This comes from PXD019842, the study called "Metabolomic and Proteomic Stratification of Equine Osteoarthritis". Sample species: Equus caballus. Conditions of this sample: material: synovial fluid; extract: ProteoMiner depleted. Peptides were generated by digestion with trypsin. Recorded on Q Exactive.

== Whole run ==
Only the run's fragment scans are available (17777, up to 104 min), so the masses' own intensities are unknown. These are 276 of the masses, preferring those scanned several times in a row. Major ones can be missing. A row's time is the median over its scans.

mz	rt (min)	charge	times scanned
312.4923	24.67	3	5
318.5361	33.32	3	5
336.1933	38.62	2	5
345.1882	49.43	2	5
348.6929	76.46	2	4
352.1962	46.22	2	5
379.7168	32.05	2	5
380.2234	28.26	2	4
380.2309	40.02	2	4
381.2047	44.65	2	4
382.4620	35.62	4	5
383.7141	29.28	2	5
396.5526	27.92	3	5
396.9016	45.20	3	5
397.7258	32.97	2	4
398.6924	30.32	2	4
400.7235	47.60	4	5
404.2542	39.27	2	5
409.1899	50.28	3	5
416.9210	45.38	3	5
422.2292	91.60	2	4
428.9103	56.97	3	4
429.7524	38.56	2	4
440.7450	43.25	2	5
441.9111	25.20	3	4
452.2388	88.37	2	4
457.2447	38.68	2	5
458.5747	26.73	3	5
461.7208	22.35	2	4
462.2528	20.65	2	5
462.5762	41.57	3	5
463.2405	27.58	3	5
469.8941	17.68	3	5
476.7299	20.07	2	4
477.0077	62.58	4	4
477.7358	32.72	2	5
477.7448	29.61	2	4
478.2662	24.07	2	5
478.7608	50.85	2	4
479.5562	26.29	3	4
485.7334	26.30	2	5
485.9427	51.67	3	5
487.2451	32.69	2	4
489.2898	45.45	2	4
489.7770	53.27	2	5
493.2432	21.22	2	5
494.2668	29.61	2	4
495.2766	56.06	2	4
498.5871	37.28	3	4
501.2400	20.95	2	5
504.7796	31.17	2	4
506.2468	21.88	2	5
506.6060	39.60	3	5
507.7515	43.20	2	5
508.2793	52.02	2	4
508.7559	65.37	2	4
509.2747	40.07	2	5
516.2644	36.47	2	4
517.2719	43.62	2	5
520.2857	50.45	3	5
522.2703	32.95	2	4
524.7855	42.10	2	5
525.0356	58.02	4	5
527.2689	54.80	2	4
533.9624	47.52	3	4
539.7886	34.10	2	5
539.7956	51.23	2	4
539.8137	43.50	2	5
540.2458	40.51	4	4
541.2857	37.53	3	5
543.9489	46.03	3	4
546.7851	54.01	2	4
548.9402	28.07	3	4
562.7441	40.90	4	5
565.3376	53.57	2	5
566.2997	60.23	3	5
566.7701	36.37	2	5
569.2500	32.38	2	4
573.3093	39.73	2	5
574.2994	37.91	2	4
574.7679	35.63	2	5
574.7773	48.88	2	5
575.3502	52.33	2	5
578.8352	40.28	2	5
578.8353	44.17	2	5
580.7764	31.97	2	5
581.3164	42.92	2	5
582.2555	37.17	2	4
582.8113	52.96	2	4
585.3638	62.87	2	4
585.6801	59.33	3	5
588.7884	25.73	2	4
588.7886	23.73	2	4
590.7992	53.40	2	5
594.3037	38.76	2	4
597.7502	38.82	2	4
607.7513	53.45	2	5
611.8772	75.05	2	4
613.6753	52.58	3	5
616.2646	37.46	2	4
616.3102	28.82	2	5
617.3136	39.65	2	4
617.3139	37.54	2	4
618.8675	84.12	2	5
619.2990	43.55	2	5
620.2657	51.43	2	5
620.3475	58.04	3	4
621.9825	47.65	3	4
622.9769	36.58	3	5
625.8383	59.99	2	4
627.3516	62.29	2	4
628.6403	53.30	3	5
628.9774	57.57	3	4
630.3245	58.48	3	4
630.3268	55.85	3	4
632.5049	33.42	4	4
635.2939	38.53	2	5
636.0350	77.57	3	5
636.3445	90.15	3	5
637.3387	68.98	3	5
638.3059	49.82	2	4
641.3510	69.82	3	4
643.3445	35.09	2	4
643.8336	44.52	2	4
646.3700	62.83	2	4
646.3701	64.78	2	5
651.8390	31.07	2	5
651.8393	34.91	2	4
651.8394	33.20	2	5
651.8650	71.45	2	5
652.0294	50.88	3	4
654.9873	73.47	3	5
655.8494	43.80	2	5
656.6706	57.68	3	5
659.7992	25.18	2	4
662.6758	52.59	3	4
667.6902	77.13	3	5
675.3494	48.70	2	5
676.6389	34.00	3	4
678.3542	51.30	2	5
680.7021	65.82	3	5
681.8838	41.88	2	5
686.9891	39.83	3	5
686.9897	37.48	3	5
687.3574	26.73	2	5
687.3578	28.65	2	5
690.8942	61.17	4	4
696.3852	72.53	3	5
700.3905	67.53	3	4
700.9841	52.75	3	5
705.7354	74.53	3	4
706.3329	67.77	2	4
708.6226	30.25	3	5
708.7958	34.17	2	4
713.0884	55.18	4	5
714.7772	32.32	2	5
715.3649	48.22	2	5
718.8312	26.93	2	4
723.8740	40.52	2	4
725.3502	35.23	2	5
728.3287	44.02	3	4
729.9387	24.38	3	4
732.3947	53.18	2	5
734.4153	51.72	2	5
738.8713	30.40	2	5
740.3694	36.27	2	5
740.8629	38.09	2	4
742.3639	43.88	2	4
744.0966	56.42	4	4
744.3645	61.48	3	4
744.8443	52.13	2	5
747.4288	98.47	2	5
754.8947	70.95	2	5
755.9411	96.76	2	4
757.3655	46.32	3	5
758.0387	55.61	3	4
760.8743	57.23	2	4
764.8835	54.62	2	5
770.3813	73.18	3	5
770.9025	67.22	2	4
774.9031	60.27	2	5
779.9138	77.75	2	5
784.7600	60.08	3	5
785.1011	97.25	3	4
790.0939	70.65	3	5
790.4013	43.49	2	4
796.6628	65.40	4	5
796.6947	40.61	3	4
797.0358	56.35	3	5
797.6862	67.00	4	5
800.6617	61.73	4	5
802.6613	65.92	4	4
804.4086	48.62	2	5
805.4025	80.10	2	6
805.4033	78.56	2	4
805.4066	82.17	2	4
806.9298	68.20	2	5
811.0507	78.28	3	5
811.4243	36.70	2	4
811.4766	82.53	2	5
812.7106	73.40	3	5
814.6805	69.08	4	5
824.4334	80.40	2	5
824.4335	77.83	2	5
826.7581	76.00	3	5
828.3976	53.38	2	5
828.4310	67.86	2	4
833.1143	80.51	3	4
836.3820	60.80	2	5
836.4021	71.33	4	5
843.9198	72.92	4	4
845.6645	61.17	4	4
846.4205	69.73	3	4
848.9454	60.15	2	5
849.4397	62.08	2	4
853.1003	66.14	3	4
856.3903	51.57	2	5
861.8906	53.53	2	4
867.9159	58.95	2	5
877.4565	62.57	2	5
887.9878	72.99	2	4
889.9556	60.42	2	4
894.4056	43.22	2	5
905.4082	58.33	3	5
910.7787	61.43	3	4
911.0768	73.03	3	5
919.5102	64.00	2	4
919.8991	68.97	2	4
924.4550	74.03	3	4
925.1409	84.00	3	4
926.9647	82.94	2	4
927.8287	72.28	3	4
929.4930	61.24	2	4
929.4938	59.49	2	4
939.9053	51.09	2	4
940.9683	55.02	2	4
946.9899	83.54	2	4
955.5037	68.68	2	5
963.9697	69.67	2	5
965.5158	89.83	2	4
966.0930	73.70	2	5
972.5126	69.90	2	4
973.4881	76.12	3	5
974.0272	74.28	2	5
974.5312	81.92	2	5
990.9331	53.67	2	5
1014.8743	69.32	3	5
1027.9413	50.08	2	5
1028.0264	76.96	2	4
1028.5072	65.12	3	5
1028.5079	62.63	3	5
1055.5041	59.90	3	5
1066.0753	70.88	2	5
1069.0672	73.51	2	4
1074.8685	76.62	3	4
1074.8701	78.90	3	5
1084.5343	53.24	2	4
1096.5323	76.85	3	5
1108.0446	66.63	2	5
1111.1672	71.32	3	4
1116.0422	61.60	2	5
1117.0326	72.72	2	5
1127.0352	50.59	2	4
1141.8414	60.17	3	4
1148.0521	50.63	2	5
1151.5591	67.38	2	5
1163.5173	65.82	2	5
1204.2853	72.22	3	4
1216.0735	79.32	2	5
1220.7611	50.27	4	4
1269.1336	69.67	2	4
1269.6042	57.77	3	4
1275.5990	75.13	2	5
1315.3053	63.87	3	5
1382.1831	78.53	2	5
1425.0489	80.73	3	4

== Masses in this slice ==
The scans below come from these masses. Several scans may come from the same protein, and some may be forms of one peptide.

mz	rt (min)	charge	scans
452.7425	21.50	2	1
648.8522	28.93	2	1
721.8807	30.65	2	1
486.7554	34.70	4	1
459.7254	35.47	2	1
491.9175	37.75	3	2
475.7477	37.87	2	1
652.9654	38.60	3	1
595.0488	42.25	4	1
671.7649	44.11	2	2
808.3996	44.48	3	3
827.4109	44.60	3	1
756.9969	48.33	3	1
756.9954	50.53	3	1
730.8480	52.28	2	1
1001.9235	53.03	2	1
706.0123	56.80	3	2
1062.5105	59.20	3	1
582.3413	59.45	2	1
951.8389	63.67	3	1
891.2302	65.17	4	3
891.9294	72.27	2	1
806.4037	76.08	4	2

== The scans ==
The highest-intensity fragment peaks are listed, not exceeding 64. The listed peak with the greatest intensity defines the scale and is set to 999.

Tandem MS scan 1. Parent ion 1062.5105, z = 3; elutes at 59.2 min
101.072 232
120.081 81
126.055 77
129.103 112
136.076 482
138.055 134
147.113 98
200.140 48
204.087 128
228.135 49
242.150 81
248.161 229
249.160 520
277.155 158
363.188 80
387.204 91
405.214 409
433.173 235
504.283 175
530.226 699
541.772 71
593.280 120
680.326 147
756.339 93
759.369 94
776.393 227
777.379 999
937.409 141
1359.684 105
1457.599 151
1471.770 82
Putative peptide: YIQVVYLHNNNISAVGSNDFC[Carbamidomethyl]PPGYN[Deamidated]TK
P(correct): 0.90
Protein: Decorin (DCN, O46542)
Peak annotations:
m/z 147.11: y1
m/z 248.16: y2
m/z 363.19: y3
m/z 680.33: y6
m/z 777.38: y7
m/z 937.41: y8
m/z 1457.60: y13
m/z 277.16: b2
m/z 405.21: b3
m/z 504.28: b4
m/z 1471.77: b12
m/z 129.10: y1-H2O
m/z 759.37: y7-H2O
m/z 387.20: b3-H2O
m/z 249.16: a2
m/z 200.14: internal-QV-CO
m/z 228.14: internal-QV
m/z 242.15: internal-IQ
m/z 433.17: internal-PGYN[Deamidated]
m/z 530.23: internal-PPGYN[Deamidated]
m/z 101.07: Imm-Q
m/z 120.08: Imm-F
m/z 136.08: Imm-Y

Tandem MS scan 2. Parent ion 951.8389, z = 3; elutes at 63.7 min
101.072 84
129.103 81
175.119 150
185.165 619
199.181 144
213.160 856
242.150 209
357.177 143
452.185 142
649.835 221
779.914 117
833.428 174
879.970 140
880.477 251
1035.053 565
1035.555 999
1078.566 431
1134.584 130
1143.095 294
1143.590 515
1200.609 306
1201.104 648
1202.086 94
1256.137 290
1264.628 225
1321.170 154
Putative peptide: VLIQDESPNVTVFIPPRDAFTGPGQR
P(correct): 0.90
Protein: Ig mu chain C region (IGHM, A0A3Q2H908)
Peak annotations:
m/z 175.12: y1
m/z 833.43: y8
m/z 649.84: y12++
m/z 779.91: y14++
m/z 879.97: y16++
m/z 1035.05: y19++
m/z 1078.57: y20++
m/z 1143.10: y21++
m/z 1200.61: y22++
m/z 1264.63: y23++
m/z 1321.17: y24++
m/z 213.16: b2
m/z 1134.58: y21-NH3++
m/z 185.17: a2
m/z 242.15: internal-IQ
m/z 357.18: internal-IQD
m/z 101.07: Imm-Q
m/z 880.48: y16++ 13C
m/z 1035.56: y19++ 13C
m/z 1143.59: y21++ 13C
m/z 1201.10: y22++ 13C

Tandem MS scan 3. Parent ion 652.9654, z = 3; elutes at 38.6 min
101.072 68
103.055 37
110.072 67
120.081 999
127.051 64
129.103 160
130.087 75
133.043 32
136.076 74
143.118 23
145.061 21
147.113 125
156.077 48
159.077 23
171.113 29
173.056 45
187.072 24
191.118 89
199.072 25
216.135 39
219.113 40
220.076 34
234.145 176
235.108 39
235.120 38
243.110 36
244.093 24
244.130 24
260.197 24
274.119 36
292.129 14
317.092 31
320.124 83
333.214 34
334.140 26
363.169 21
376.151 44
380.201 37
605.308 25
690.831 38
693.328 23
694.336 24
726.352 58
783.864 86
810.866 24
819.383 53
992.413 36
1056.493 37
Putative peptide: GDFADAGNRDN[Deamidated]TFNQVSK
P(correct): 0.30
Runners-up: GDFADAGNRDNTFN[Deamidated]QVSK - 0.30; GDFADAGN[Deamidated]RDNTFNQVSK - 0.20; GDFADAGNRDNTFNQ[Deamidated]VSK - 0.10
The peaks do not settle the modification site.
Protein: Fibrinogen alpha chain (FGA, A0A3Q2HTG2)
Peak annotations (best match):
m/z 147.11: y1
m/z 234.15: y2
m/z 333.21: y3
m/z 690.83: y12++
m/z 726.35: y13++
m/z 783.86: y14++
m/z 819.38: y15++
m/z 173.06: b2
m/z 320.12: b3
m/z 129.10: y1-H2O
m/z 130.09: y1-NH3
m/z 216.14: y2-H2O
m/z 810.87: y15-NH3++
m/z 145.06: a2
m/z 292.13: a3
m/z 159.08: internal-AD-CO
m/z 187.07: internal-AD
m/z 191.12: internal-FA-CO
m/z 219.11: internal-FA
m/z 243.11: internal-NQ
m/z 244.09: internal-DAG
m/z 334.14: internal-DFA
m/z 363.17: internal-TFN
m/z 101.07: Imm-Q
m/z 120.08: Imm-F

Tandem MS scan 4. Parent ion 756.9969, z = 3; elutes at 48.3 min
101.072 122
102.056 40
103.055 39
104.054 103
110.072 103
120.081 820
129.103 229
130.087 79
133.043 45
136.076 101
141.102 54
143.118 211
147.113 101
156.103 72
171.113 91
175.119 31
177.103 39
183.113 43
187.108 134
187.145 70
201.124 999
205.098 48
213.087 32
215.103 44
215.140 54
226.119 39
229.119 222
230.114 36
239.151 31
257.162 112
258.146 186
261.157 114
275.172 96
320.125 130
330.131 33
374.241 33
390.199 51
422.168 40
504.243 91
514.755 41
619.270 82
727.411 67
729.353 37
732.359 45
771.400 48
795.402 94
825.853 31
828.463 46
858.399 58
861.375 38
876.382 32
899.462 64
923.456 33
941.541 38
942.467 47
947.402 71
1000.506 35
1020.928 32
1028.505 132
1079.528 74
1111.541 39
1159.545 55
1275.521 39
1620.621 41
Putative peptide: DIFGDAC[Carbamidomethyl]DNC[Carbamidomethyl]RNVLN[Deamidated]NDQK
P(correct): 0.90
Runners-up: DIFGDAC[Carbamidomethyl]DNC[Carbamidomethyl]RNVLNN[Deamidated]DQK - 0.05
The peaks do not settle the modification site.
Protein: Thrombospondin-4 (THBS4, F7E0P3)
Peak annotations (best match):
m/z 147.11: y1
m/z 275.17: y2
m/z 390.20: y3
m/z 504.24: y4
m/z 732.36: y6
m/z 861.38: y14++
m/z 947.40: y16++
m/z 1020.93: y17++
m/z 229.12: b2
m/z 619.27: b6
m/z 825.85: b14++
m/z 129.10: y1-H2O
m/z 130.09: y1-NH3
m/z 257.16: y2-H2O
m/z 258.15: y2-NH3
m/z 201.12: a2
m/z 177.10: internal-FG-CO
m/z 205.10: internal-FG
m/z 320.13: internal-FGD
m/z 101.07: Imm-Q
m/z 120.08: Imm-F
m/z 133.04: Imm-C(cam)

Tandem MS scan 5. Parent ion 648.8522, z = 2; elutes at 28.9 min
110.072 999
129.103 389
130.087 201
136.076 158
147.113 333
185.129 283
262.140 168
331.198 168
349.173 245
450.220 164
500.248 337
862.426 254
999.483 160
Putative peptide: IALHGNQITSDK
P(correct): 0.99
Protein: Fibromodulin (FMOD, A2Q126)
Peak annotations:
m/z 147.11: y1
m/z 262.14: y2
m/z 349.17: y3
m/z 450.22: y4
m/z 862.43: y8
m/z 999.48: y9
m/z 500.25: y9++
m/z 185.13: b2
m/z 129.10: y1-H2O
m/z 130.09: y1-NH3
m/z 110.07: Imm-H

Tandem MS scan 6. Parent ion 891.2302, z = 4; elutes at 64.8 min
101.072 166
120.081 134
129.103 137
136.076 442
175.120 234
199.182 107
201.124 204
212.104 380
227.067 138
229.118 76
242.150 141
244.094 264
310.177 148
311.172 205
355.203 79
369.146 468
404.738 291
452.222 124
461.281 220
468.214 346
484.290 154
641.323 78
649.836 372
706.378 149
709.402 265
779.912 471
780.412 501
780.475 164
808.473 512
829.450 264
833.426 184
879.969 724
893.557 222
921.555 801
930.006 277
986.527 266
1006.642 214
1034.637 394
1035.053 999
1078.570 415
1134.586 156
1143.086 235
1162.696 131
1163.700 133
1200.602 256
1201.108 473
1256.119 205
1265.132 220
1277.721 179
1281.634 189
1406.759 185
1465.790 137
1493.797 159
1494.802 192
Relative to scan 2, this peptide measures about 708.40 Da heavier. The peaks in common include that scan's y8, y12++, y14++, y16++, y19++, y20++, y21++ and y22++. Shifted by that mass: scan 2's b2 to 921.56 (b8 here).
Putative peptide: VEVRPQVLIQDESPNVTVFIPPRDAFTGPGQR
P(correct): 0.99
Protein: Ig mu chain C region (IGHM, A0A3Q2H908)
Peak annotations:
m/z 175.12: y1
m/z 833.43: y8
m/z 649.84: y12++
m/z 706.38: y13++
m/z 779.91: y14++
m/z 829.45: y15++
m/z 879.97: y16++
m/z 986.53: y18++
m/z 1035.05: y19++
m/z 1078.57: y20++
m/z 1143.09: y21++
m/z 1200.60: y22++
m/z 229.12: b2
m/z 484.29: b4
m/z 709.40: b6
m/z 355.20: b6++
m/z 808.47: b7
m/z 404.74: b7++
m/z 921.56: b8
m/z 461.28: b8++
m/z 1034.64: b9
m/z 1162.70: b10
m/z 1277.72: b11
m/z 1406.76: b12
m/z 1493.80: b13
m/z 1281.63: y12-NH3
m/z 641.32: y12-NH3++
m/z 1134.59: y21-NH3++
m/z 1256.12: y23-NH3++
m/z 310.18: b3-H2O
m/z 1465.79: b26-NH3++
m/z 201.12: a2
m/z 780.48: a7
m/z 893.56: a8
m/z 1006.64: a9
m/z 212.10: internal-PN
m/z 242.15: internal-IQ
m/z 244.09: internal-QD
m/z 311.17: internal-PNV
m/z 101.07: Imm-Q
m/z 120.08: Imm-F
m/z 780.41: y14++ 13C
m/z 1163.70: b10 13C
m/z 1201.11: y22++ 13C
m/z 1494.80: b13 13C

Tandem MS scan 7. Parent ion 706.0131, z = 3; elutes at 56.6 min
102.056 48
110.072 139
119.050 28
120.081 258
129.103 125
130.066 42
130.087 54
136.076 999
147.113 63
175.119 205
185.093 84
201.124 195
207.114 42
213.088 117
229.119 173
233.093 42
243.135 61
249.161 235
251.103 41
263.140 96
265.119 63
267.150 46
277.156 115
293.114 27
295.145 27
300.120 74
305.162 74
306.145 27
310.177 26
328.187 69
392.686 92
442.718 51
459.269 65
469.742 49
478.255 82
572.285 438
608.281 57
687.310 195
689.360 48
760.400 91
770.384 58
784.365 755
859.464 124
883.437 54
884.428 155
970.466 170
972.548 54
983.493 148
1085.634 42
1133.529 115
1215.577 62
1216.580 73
Putative peptide: LYLEHNNVYSVPDSYFR
P(correct): 0.99
Protein: Fibromodulin (FMOD, A2Q126)
Peak annotations:
m/z 175.12: y1
m/z 572.29: y4
m/z 687.31: y5
m/z 784.37: y6
m/z 392.69: y6++
m/z 883.44: y7
m/z 970.47: y8
m/z 1133.53: y9
m/z 277.16: b2
m/z 770.38: b6
m/z 884.43: b7
m/z 442.72: b7++
m/z 983.49: b8
m/z 305.16: y2-NH3
m/z 1215.58: b10-H2O
m/z 249.16: a2
m/z 185.09: internal-PD-CO
m/z 213.09: internal-PD
m/z 233.09: internal-YS-H2O
m/z 243.14: internal-LE
m/z 251.10: internal-YS
m/z 263.14: internal-VY
m/z 300.12: internal-PDS
m/z 102.06: Imm-E
m/z 110.07: Imm-H
m/z 120.08: Imm-F
m/z 136.08: Imm-Y
m/z 1216.58: b10-H2O 13C

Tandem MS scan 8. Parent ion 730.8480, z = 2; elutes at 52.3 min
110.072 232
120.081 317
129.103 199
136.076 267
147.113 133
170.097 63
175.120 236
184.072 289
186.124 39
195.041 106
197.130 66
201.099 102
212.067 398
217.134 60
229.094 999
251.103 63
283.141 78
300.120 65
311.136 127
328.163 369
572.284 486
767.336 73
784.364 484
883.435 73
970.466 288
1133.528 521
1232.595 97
Against scan 7, this peptide measures about 655.34 Da lighter. Recurring here: scan 7's y1, y4, y6, y7, y8 and y9. Moved by the same mass: scan 7's b7 to 229.09 (b2 here), b8 to 328.16 (b3 here).
Putative peptide: NNVYSVPDSYFR
P(correct): 0.99
Protein: Fibromodulin (FMOD, A2Q126)
Peak annotations:
m/z 175.12: y1
m/z 572.28: y4
m/z 784.36: y6
m/z 883.44: y7
m/z 970.47: y8
m/z 1133.53: y9
m/z 1232.60: y10
m/z 229.09: b2
m/z 328.16: b3
m/z 767.34: y6-NH3
m/z 212.07: b2-NH3
m/z 311.14: b3-NH3
m/z 201.10: a2
m/z 197.13: internal-VP
m/z 251.10: internal-YS
m/z 300.12: internal-PDS
m/z 120.08: Imm-F
m/z 136.08: Imm-Y

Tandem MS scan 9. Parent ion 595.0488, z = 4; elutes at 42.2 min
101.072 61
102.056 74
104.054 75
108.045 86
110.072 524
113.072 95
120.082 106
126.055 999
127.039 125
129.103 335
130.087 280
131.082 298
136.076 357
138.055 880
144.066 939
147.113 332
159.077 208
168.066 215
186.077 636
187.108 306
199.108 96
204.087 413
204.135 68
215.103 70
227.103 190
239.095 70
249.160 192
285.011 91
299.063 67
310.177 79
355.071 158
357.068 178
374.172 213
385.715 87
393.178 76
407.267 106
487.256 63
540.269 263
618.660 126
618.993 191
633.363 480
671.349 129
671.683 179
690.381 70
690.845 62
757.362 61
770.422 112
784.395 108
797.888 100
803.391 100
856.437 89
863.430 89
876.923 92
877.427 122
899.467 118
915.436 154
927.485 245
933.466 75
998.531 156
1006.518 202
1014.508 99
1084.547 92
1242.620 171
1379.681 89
Putative peptide: ASPTRPSSMVVEHPEFLK, carrying O-linked sugar of composition HexNAc1Hex1 (+365.132 Da) at an undetermined site
P(correct): 0.90
Protein: Gelsolin (GSN, A0A9L0TSS0)
Peak annotations:
m/z 147.11: y1
m/z 407.27: y3
m/z 204.14: y3++
m/z 633.36: y5
m/z 770.42: y6
m/z 385.72: y6++
m/z 899.47: y7
m/z 998.53: y8
m/z 927.49: y16++
m/z 618.66: y16+++
m/z 159.08: b2
m/z 784.40: b8
m/z 915.44: b9
m/z 1014.51: b10
m/z 1242.62: b12
m/z 1379.68: b13
m/z 803.39: b15++
m/z 876.92: b16++
m/z 933.47: b17++
m/z 129.10: y1-H2O
m/z 130.09: y1-NH3
m/z 131.08: a2
m/z 138.06: oxonium HexNAc fragment
m/z 144.07: oxonium HexNAc fragment
m/z 168.07: oxonium HexNAc-2H2O
m/z 186.08: oxonium HexNAc-H2O
m/z 204.09: oxonium HexNAc
m/z 671.35: Y0+++
m/z 1006.52: Y0++
m/z 199.11: internal-PT
m/z 227.10: internal-PE
m/z 374.17: internal-PEF
m/z 487.26: internal-PEFL
m/z 102.06: Imm-E
m/z 104.05: Imm-M
m/z 110.07: Imm-H
m/z 120.08: Imm-F
m/z 618.99: y16+++ 13C
m/z 671.68: Y0+++ 13C
m/z 877.43: b16++ 13C

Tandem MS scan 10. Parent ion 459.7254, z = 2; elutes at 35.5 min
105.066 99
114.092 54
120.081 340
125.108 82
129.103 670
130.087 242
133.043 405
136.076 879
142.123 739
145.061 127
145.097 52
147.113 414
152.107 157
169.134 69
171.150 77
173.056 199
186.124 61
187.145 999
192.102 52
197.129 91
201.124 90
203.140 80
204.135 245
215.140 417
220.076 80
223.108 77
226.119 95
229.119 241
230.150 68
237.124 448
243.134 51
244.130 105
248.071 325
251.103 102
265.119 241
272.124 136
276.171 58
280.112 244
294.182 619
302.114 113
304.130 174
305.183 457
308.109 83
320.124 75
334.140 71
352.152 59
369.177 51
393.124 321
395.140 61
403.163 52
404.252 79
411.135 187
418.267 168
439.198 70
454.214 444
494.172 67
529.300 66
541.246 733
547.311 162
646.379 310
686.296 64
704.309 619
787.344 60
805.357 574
Putative peptide: ITYSC[Carbamidomethyl]FK
P(correct): 0.99
Protein: Complement component 4 binding protein alpha (C4BPA, A0A3Q2HVB6)
Peak annotations:
m/z 147.11: y1
m/z 294.18: y2
m/z 454.21: y3
m/z 541.25: y4
m/z 704.31: y5
m/z 805.36: y6
m/z 215.14: b2
m/z 129.10: y1-H2O
m/z 130.09: y1-NH3
m/z 276.17: y2-H2O
m/z 686.30: y5-H2O
m/z 787.34: y6-H2O
m/z 197.13: b2-H2O
m/z 187.15: a2
m/z 220.08: internal-SC[Carbamidomethyl]-CO
m/z 223.11: internal-YS-CO
m/z 237.12: internal-TY-CO
m/z 248.07: internal-SC[Carbamidomethyl]
m/z 251.10: internal-YS
m/z 265.12: internal-TY
m/z 280.11: internal-C[Carbamidomethyl]F-CO
m/z 308.11: internal-C[Carbamidomethyl]F
m/z 334.14: internal-TYS-H2O
m/z 352.15: internal-TYS
m/z 393.12: internal-YSC[Carbamidomethyl]-H2O
m/z 395.14: internal-SC[Carbamidomethyl]F
m/z 411.14: internal-YSC[Carbamidomethyl]
m/z 120.08: Imm-F
m/z 133.04: Imm-C(cam)
m/z 136.08: Imm-Y

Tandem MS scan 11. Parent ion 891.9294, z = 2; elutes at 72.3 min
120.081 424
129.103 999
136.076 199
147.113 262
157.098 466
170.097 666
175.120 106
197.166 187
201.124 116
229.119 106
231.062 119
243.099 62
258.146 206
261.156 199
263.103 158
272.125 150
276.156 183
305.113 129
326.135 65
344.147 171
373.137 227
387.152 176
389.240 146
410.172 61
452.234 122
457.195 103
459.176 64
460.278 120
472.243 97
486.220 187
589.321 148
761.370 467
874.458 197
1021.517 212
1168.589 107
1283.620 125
Putative peptide: GVDDLDFFIGDEAIEK
P(correct): 0.99
Protein: Actin-related protein 3B-like protein (K9K2D8)
Peak annotations:
m/z 147.11: y1
m/z 276.16: y2
m/z 389.24: y3
m/z 460.28: y4
m/z 589.32: y5
m/z 761.37: y7
m/z 874.46: y8
m/z 1021.52: y9
m/z 1168.59: y10
m/z 1283.62: y11
m/z 157.10: b2
m/z 272.13: b3
m/z 387.15: b4
m/z 258.15: y2-H2O
m/z 129.10: a2
m/z 201.12: internal-DL-CO
m/z 229.12: internal-DL
m/z 231.06: internal-DD
m/z 263.10: internal-DF
m/z 344.15: internal-DDL
m/z 373.14: internal-GDEA
m/z 410.17: internal-DFF
m/z 459.18: internal-DDLD
m/z 120.08: Imm-F

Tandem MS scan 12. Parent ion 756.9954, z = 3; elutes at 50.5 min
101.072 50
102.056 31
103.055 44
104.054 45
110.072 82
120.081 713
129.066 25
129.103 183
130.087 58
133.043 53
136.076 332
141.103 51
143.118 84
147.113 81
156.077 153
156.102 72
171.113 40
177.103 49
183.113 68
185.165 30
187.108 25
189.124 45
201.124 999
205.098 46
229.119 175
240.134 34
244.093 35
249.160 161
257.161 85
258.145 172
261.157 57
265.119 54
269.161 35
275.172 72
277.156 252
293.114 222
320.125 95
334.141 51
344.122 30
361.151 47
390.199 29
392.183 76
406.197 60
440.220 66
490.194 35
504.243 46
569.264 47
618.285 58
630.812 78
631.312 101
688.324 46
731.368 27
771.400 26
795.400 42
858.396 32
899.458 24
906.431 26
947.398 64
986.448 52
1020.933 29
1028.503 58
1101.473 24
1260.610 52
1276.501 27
The same precursor as scan 4, but 2 min later. A modification may sit on another residue here, which would move the fragments between the two sites. Shared peaks include that scan's b2, y1, y2, y3, y4, y16++ and y17++.
Putative peptide: DIFGDAC[Carbamidomethyl]DN[Deamidated]C[Carbamidomethyl]RNVLNNDQK
P(correct): 0.95
Protein: Thrombospondin-4 (THBS4, F7E0P3)
Peak annotations:
m/z 147.11: y1
m/z 275.17: y2
m/z 390.20: y3
m/z 504.24: y4
m/z 618.29: y5
m/z 731.37: y6
m/z 1260.61: y10
m/z 630.81: y10++
m/z 688.32: y11++
m/z 947.40: y16++
m/z 1020.93: y17++
m/z 229.12: b2
m/z 129.10: y1-H2O
m/z 130.09: y1-NH3
m/z 257.16: y2-H2O
m/z 258.15: y2-NH3
m/z 201.12: a2
m/z 177.10: internal-FG-CO
m/z 205.10: internal-FG
m/z 244.09: internal-DQ
m/z 320.13: internal-FGD
m/z 344.12: internal-NND
m/z 101.07: Imm-Q
m/z 120.08: Imm-F
m/z 133.04: Imm-C(cam)
m/z 631.31: y10++ 13C

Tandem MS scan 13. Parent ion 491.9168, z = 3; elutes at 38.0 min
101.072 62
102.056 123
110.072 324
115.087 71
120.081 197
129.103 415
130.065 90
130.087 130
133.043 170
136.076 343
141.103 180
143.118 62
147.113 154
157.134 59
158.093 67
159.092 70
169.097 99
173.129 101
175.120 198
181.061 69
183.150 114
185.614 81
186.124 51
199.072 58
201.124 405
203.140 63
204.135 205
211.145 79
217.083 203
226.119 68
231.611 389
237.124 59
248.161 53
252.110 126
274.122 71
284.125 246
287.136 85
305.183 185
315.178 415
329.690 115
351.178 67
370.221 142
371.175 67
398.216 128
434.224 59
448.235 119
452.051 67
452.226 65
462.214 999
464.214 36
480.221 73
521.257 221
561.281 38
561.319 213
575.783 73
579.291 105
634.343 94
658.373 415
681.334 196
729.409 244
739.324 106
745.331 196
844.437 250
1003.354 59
Putative peptide: RSAM[Oxidation]PADAPLC[Carbamidomethyl]LR
P(correct): 0.99
Protein: Fibromodulin (FMOD, A2Q126)
Peak annotations:
m/z 175.12: y1
m/z 448.24: y3
m/z 561.32: y4
m/z 658.37: y5
m/z 329.69: y5++
m/z 729.41: y6
m/z 844.44: y7
m/z 315.18: b3
m/z 158.09: b3++
m/z 462.21: b4
m/z 231.61: b4++
m/z 745.33: b7
m/z 398.22: b4-CH4SO
m/z 681.33: b7-CH4SO
m/z 284.13: internal-PAD
m/z 371.18: internal-PLC[Carbamidomethyl]
m/z 133.04: Imm-C(cam)

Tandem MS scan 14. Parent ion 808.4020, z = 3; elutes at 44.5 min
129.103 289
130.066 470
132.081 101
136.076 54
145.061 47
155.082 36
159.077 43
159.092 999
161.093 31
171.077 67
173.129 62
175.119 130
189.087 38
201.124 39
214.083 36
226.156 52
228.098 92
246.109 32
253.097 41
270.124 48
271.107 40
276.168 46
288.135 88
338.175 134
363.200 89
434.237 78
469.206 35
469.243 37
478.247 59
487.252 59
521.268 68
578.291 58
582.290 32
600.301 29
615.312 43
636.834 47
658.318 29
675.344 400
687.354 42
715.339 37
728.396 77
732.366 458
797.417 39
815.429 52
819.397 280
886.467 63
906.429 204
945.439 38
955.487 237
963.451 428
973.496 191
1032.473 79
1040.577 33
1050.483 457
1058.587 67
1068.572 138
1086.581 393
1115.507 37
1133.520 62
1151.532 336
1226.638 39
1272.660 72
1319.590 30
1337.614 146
Putative peptide: KPGSSGTLSASIWTSGSSGPGSASTR
P(correct): 0.99
Protein: Fibrinogen alpha chain (FGA, A0A3Q2HTG2)
Peak annotations:
m/z 175.12: y1
m/z 276.17: y2
m/z 363.20: y3
m/z 434.24: y4
m/z 521.27: y5
m/z 578.29: y6
m/z 675.34: y7
m/z 338.18: y7++
m/z 732.37: y8
m/z 819.40: y9
m/z 906.43: y10
m/z 963.45: y11
m/z 1050.48: y12
m/z 1151.53: y13
m/z 1337.61: y14
m/z 226.16: b2
m/z 615.31: b7
m/z 728.40: b8
m/z 815.43: b9
m/z 886.47: b10
m/z 973.50: b11
m/z 487.25: b11++
m/z 1086.58: b12
m/z 1272.66: b13
m/z 636.83: b13++
m/z 687.35: b14++
m/z 658.32: y7-NH3
m/z 715.34: y8-NH3
m/z 945.44: y11-H2O
m/z 1032.47: y12-H2O
m/z 1133.52: y13-H2O
m/z 1319.59: y14-H2O
m/z 797.42: b9-H2O
m/z 955.49: b11-H2O
m/z 478.25: b11-H2O++
m/z 1068.57: b12-H2O
m/z 1058.59: a12
m/z 145.06: internal-GS
m/z 155.08: internal-PG
m/z 159.08: internal-GT
m/z 161.09: internal-TS-CO
m/z 171.08: internal-TS-H2O
m/z 173.13: internal-LS-CO
m/z 189.09: internal-TS
m/z 201.12: internal-LS
m/z 228.10: internal-SGT-H2O
m/z 246.11: internal-SGT
m/z 270.12: internal-WT-H2O
m/z 288.14: internal-WT
m/z 159.09: Imm-W

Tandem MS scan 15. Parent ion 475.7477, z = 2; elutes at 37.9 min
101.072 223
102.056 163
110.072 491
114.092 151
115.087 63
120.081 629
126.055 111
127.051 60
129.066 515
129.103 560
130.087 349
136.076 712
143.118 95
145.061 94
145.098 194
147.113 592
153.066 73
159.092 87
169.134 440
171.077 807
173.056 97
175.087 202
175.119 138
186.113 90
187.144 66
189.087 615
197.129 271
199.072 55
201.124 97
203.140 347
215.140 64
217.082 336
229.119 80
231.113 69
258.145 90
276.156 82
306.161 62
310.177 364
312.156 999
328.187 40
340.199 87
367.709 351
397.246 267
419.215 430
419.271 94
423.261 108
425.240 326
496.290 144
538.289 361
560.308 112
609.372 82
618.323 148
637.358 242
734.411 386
Putative peptide: TDPVDIYK
P(correct): 0.99
Protein: Ras GTPase-activating-like protein IQGAP1 (IQGAP1, A0A9L0TPB9)
Peak annotations:
m/z 147.11: y1
m/z 310.18: y2
m/z 423.26: y3
m/z 538.29: y4
m/z 637.36: y5
m/z 734.41: y6
m/z 367.71: y6++
m/z 217.08: b2
m/z 129.10: y1-H2O
m/z 130.09: y1-NH3
m/z 199.07: b2-H2O
m/z 189.09: a2
m/z 312.16: internal-DPV
m/z 328.19: internal-VDI
m/z 425.24: internal-PVDI
m/z 136.08: Imm-Y

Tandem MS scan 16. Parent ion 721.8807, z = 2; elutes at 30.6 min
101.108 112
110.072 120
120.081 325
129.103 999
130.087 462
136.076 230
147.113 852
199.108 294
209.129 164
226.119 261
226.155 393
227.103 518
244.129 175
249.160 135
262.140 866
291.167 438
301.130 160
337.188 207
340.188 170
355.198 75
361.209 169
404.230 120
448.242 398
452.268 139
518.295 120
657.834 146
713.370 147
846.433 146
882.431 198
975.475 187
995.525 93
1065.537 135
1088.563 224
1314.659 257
Putative peptide: KPEIENGNLSVDK
P(correct): 0.99
Protein: Sushi domain-containing protein (LOC106783161, F6YWC0)
Peak annotations:
m/z 147.11: y1
m/z 262.14: y2
m/z 361.21: y3
m/z 448.24: y4
m/z 846.43: y8
m/z 975.48: y9
m/z 1088.56: y10
m/z 1314.66: y12
m/z 657.83: y12++
m/z 226.16: b2
m/z 355.20: b3
m/z 882.43: b8
m/z 995.53: b9
m/z 129.10: y1-H2O
m/z 130.09: y1-NH3
m/z 244.13: y2-H2O
m/z 209.13: b2-NH3
m/z 337.19: b3-H2O
m/z 101.11: a1
m/z 713.37: parent-NH3++
m/z 199.11: internal-PE-CO
m/z 227.10: internal-PE
m/z 340.19: internal-PEI

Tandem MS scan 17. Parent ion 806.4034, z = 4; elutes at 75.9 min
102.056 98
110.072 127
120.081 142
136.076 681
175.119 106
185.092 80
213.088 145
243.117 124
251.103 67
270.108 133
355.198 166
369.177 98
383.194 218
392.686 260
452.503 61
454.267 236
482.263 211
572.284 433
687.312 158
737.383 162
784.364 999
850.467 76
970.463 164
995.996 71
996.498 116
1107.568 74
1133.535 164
Compared with scan 7, the neutral mass is about 1106.57 Da heavier. The peaks in common include scan 7's y1, y4, y5, y6, y6++, y8 and y9. Moved by the same mass, divided by the ion's charge: that scan's b7++ to 996.00 (b18++ here).
Putative peptide: VPDGLPSALEQLYLEHNNVYSVPDSYFR
P(correct): 0.90
Protein: Fibromodulin (FMOD, A2Q126)
Peak annotations:
m/z 175.12: y1
m/z 572.28: y4
m/z 687.31: y5
m/z 784.36: y6
m/z 392.69: y6++
m/z 970.46: y8
m/z 1133.54: y9
m/z 369.18: b4
m/z 482.26: b5
m/z 737.38: b8
m/z 850.47: b9
m/z 1107.57: b11
m/z 996.00: b18++
m/z 454.27: a5
m/z 185.09: internal-PS
m/z 213.09: internal-PD
m/z 251.10: internal-YS
m/z 270.11: internal-PDG
m/z 355.20: internal-GLPS
m/z 383.19: internal-PDGL
m/z 102.06: Imm-E
m/z 110.07: Imm-H
m/z 120.08: Imm-F
m/z 136.08: Imm-Y
m/z 996.50: b18++ 13C

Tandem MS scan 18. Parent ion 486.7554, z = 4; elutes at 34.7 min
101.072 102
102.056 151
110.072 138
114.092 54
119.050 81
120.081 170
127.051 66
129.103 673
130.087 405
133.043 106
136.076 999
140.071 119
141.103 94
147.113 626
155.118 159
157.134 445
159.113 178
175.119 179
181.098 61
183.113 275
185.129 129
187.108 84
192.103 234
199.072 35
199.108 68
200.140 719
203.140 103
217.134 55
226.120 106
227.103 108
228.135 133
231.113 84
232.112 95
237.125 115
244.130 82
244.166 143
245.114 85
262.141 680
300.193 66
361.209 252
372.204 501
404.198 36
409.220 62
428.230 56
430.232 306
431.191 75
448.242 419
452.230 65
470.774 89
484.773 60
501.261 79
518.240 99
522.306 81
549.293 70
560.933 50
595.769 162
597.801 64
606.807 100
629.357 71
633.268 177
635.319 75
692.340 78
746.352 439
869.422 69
Compared with scan 16, this peptide measures about 501.25 Da heavier. The peaks in common include scan 16's y1, y2, y3 and y4.
Putative peptide: ALC[Carbamidomethyl]RKPEIEN[Deamidated]GNLSVDK
P(correct): 0.98
Protein: Sushi domain-containing protein (LOC106783161, F6YWC0)
Peak annotations:
m/z 147.11: y1
m/z 262.14: y2
m/z 361.21: y3
m/z 448.24: y4
m/z 185.13: b2
m/z 501.26: b4
m/z 629.36: b5
m/z 428.23: b7++
m/z 484.77: b8++
m/z 549.29: b9++
m/z 606.81: b10++
m/z 635.32: b11++
m/z 692.34: b12++
m/z 129.10: y1-H2O
m/z 130.09: y1-NH3
m/z 244.13: y2-H2O
m/z 245.11: y2-NH3
m/z 430.23: y4-H2O
m/z 597.80: b10-H2O++
m/z 157.13: a2
m/z 300.19: internal-LSV
m/z 102.06: Imm-E
m/z 133.04: Imm-C(cam)

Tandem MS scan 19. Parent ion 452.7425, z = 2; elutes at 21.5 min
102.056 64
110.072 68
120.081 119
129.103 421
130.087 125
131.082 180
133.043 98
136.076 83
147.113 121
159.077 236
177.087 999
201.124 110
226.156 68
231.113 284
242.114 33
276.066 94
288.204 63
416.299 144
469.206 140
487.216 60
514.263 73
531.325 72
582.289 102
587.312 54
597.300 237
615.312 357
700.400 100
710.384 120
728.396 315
Against scan 14, this peptide measures about 1518.71 Da lighter. The peaks in common include that scan's b2, b7 and b8.
Putative peptide: KPGSSGTLSA
P(correct): 0.90
Protein: Fibrinogen alpha chain (FGA, A0A3Q2HTG2)
Peak annotations:
m/z 177.09: y2
m/z 226.16: b2
m/z 514.26: b6
m/z 615.31: b7
m/z 728.40: b8
m/z 159.08: y2-H2O
m/z 597.30: b7-H2O
m/z 710.38: b8-H2O
m/z 587.31: a7
m/z 700.40: a8
m/z 201.12: internal-LS
m/z 242.11: internal-PGS
m/z 487.22: internal-PGSSGT

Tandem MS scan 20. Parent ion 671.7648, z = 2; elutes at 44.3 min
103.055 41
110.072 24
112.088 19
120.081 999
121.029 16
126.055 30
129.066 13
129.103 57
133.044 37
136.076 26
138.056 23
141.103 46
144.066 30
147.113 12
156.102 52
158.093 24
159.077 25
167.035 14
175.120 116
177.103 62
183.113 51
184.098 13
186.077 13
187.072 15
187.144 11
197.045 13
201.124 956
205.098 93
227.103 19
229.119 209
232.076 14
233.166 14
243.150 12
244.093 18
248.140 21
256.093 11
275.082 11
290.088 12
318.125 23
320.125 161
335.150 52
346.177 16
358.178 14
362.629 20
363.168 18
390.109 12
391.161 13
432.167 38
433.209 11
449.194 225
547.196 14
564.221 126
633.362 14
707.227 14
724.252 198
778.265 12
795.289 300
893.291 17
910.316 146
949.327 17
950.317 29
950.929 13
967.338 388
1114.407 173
Putative peptide: DIFGDAC[Carbamidomethyl]DNC[Carbamidomethyl]R
P(correct): 0.99
Protein: Thrombospondin-4 (THBS4, F7E0P3)
Peak annotations:
m/z 175.12: y1
m/z 335.15: y2
m/z 449.19: y3
m/z 564.22: y4
m/z 724.25: y5
m/z 362.63: y5++
m/z 795.29: y6
m/z 910.32: y7
m/z 967.34: y8
m/z 1114.41: y9
m/z 229.12: b2
m/z 433.21: b4
m/z 158.09: y1-NH3
m/z 318.13: y2-NH3
m/z 432.17: y3-NH3
m/z 547.20: y4-NH3
m/z 707.23: y5-NH3
m/z 778.27: y6-NH3
m/z 893.29: y7-NH3
m/z 949.33: y8-H2O
m/z 950.32: y8-NH3
m/z 358.18: b3-H2O
m/z 201.12: a2
m/z 159.08: internal-DA-CO
m/z 177.10: internal-FG-CO
m/z 187.07: internal-DA
m/z 205.10: internal-FG
m/z 232.08: internal-AC[Carbamidomethyl]
m/z 244.09: internal-GDA
m/z 275.08: internal-NC[Carbamidomethyl]
m/z 320.13: internal-FGD
m/z 390.11: internal-C[Carbamidomethyl]DN
m/z 391.16: internal-FGDA
m/z 112.09: Imm-R-NH3
m/z 120.08: Imm-F
m/z 133.04: Imm-C(cam)

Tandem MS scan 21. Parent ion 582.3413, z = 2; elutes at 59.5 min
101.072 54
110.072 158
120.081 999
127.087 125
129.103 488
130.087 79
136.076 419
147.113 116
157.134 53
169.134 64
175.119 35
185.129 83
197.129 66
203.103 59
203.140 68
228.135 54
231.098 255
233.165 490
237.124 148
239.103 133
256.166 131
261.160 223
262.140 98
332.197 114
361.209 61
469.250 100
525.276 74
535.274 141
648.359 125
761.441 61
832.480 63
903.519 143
Putative peptide: FLAAIISSVDK
P(correct): 0.99
Protein: Ras GTPase-activating-like protein IQGAP1 (IQGAP1, A0A9L0TPB9)
Peak annotations:
m/z 147.11: y1
m/z 262.14: y2
m/z 361.21: y3
m/z 535.27: y5
m/z 648.36: y6
m/z 761.44: y7
m/z 832.48: y8
m/z 903.52: y9
m/z 261.16: b2
m/z 332.20: b3
m/z 129.10: y1-H2O
m/z 130.09: y1-NH3
m/z 233.17: a2
m/z 157.13: internal-LA-CO
m/z 185.13: internal-LA
m/z 256.17: internal-LAA
m/z 120.08: Imm-F

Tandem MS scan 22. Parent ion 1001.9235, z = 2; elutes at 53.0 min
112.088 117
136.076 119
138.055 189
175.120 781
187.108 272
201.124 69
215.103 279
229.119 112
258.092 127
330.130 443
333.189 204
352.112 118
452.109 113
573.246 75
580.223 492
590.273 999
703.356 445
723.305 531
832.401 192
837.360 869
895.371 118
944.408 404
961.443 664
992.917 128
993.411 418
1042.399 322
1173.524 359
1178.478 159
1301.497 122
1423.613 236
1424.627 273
Putative peptide: DVDIDSYPDEELPC[Carbamidomethyl]SAR + a sodium ion in place of a proton (+21.982 Da) (site open)
P(correct): 0.90
Protein: Thrombospondin-4 (THBS4, F7E0P3)
Peak annotations:
m/z 175.12: y1
m/z 333.19: y3
m/z 590.27: y5
m/z 703.36: y6
m/z 832.40: y7
m/z 961.44: y8
m/z 1173.52: y10
m/z 1423.61: y12
m/z 837.36: y14++
m/z 944.41: y16++
m/z 215.10: b2
m/z 330.13: b3
m/z 580.22: b5
m/z 1042.40: b9
m/z 573.25: y5-NH3
m/z 187.11: a2
m/z 992.92: parent-H2O++
m/z 993.41: parent-NH3++
m/z 201.12: internal-DI-CO
m/z 229.12: internal-DI
m/z 258.09: internal-PC[Carbamidomethyl]
m/z 112.09: Imm-R-NH3
m/z 136.08: Imm-Y
m/z 1424.63: y12 13C

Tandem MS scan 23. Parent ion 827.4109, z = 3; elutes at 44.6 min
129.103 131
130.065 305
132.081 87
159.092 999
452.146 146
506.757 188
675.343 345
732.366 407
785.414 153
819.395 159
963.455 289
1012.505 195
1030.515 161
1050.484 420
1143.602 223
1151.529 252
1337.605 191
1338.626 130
Putative peptide: [Carbamidomethyl]-KPGSSGTLSASIWTSGSSGPGSASTR
P(correct): 0.30
Runners-up: something else - 0.70
Protein: Fibrinogen alpha chain (FGA, A0A3Q2HTG2), if the peptide is right
Peak annotations:
m/z 675.34: y7
m/z 732.37: y8
m/z 819.40: y9
m/z 963.46: y11
m/z 1050.48: y12
m/z 1151.53: y13
m/z 1337.61: y14
m/z 785.41: b8
m/z 1030.52: b11
m/z 1143.60: b12
m/z 1012.51: b11-H2O
m/z 506.76: b11-H2O++
m/z 159.09: Imm-W

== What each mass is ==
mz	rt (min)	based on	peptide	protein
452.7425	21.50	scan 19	KPGSSGTLSA	FGA
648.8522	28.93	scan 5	IALHGNQITSDK	FMOD
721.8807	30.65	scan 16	KPEIENGNLSVDK	Sushi domain-containing protein (F6YWC0)
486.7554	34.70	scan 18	ALC[Carbamidomethyl]RKPEIEN[Deamidated]GNLSVDK	Sushi domain-containing protein (F6YWC0)
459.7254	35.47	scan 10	ITYSC[Carbamidomethyl]FK	C4BPA
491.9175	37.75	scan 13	RSAM[Oxidation]PADAPLC[Carbamidomethyl]LR	FMOD
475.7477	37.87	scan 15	TDPVDIYK	IQGAP1
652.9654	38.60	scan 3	GDFADAGNRDN[Deamidated]TFNQVSK (site uncertain)	FGA
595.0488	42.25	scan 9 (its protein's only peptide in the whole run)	ASPTRPSSMVVEHPEFLK with O-linked sugar of composition HexNAc1Hex1 (+365.132 Da); the site is not settled	GSN (rests on one peptide)
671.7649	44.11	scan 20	DIFGDAC[Carbamidomethyl]DNC[Carbamidomethyl]R	THBS4
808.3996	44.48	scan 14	KPGSSGTLSASIWTSGSSGPGSASTR	FGA
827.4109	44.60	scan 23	[Carbamidomethyl]-KPGSSGTLSASIWTSGSSGPGSASTR (only a guess)	FGA, if the peptide is right
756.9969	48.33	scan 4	DIFGDAC[Carbamidomethyl]DNC[Carbamidomethyl]RNVLN[Deamidated]NDQK (site uncertain)	THBS4
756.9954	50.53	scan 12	DIFGDAC[Carbamidomethyl]DN[Deamidated]C[Carbamidomethyl]RNVLNNDQK	THBS4
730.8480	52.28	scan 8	NNVYSVPDSYFR	FMOD
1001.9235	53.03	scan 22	DVDIDSYPDEELPC[Carbamidomethyl]SAR with a sodium ion in place of a proton (+21.982 Da) (unlocalised)	THBS4
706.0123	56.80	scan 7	LYLEHNNVYSVPDSYFR	FMOD
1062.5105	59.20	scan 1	YIQVVYLHNNNISAVGSNDFC[Carbamidomethyl]PPGYN[Deamidated]TK	DCN
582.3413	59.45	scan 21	FLAAIISSVDK	IQGAP1
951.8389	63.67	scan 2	VLIQDESPNVTVFIPPRDAFTGPGQR	IGHM
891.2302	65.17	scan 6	VEVRPQVLIQDESPNVTVFIPPRDAFTGPGQR	IGHM
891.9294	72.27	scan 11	GVDDLDFFIGDEAIEK	Actin-related protein 3B-like protein (K9K2D8)
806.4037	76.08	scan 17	VPDGLPSALEQLYLEHNNVYSVPDSYFR	FMOD

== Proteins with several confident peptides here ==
- Scans 2 and 6: 2 peptides of Ig mu chain C region (IGHM, A0A3Q2H908). These scans cover residues 224-255 of its 601 residues.
- Scans 3, 14 and 19: 3 peptides of Fibrinogen alpha chain (FGA, A0A3Q2HTG2). These scans cover residues 112-129, 347-356 and 386-411 of its 733 residues. Scan 23 may belong here too.
- Scans 4, 12, 20 and 22: 3 peptides of Thrombospondin-4 (THBS4, F7E0P3). These scans cover residues 464-480 and 537-555 of its 961 residues.
- Scans 5, 7, 8, 13 and 17: 5 peptides of Fibromodulin (FMOD, A2Q126). These scans cover residues 134-145, 238-265 and 357-369 of its 376 residues.
- Scans 15 and 21: 2 peptides of Ras GTPase-activating-like protein IQGAP1 (IQGAP1, A0A9L0TPB9). These scans cover residues 1061-1068 and 1117-1127 of its 1629 residues.
- Scans 16 and 18: 2 peptides of Sushi domain-containing protein (LOC106783161, F6YWC0). These scans cover residues 90-106 of its 193 residues.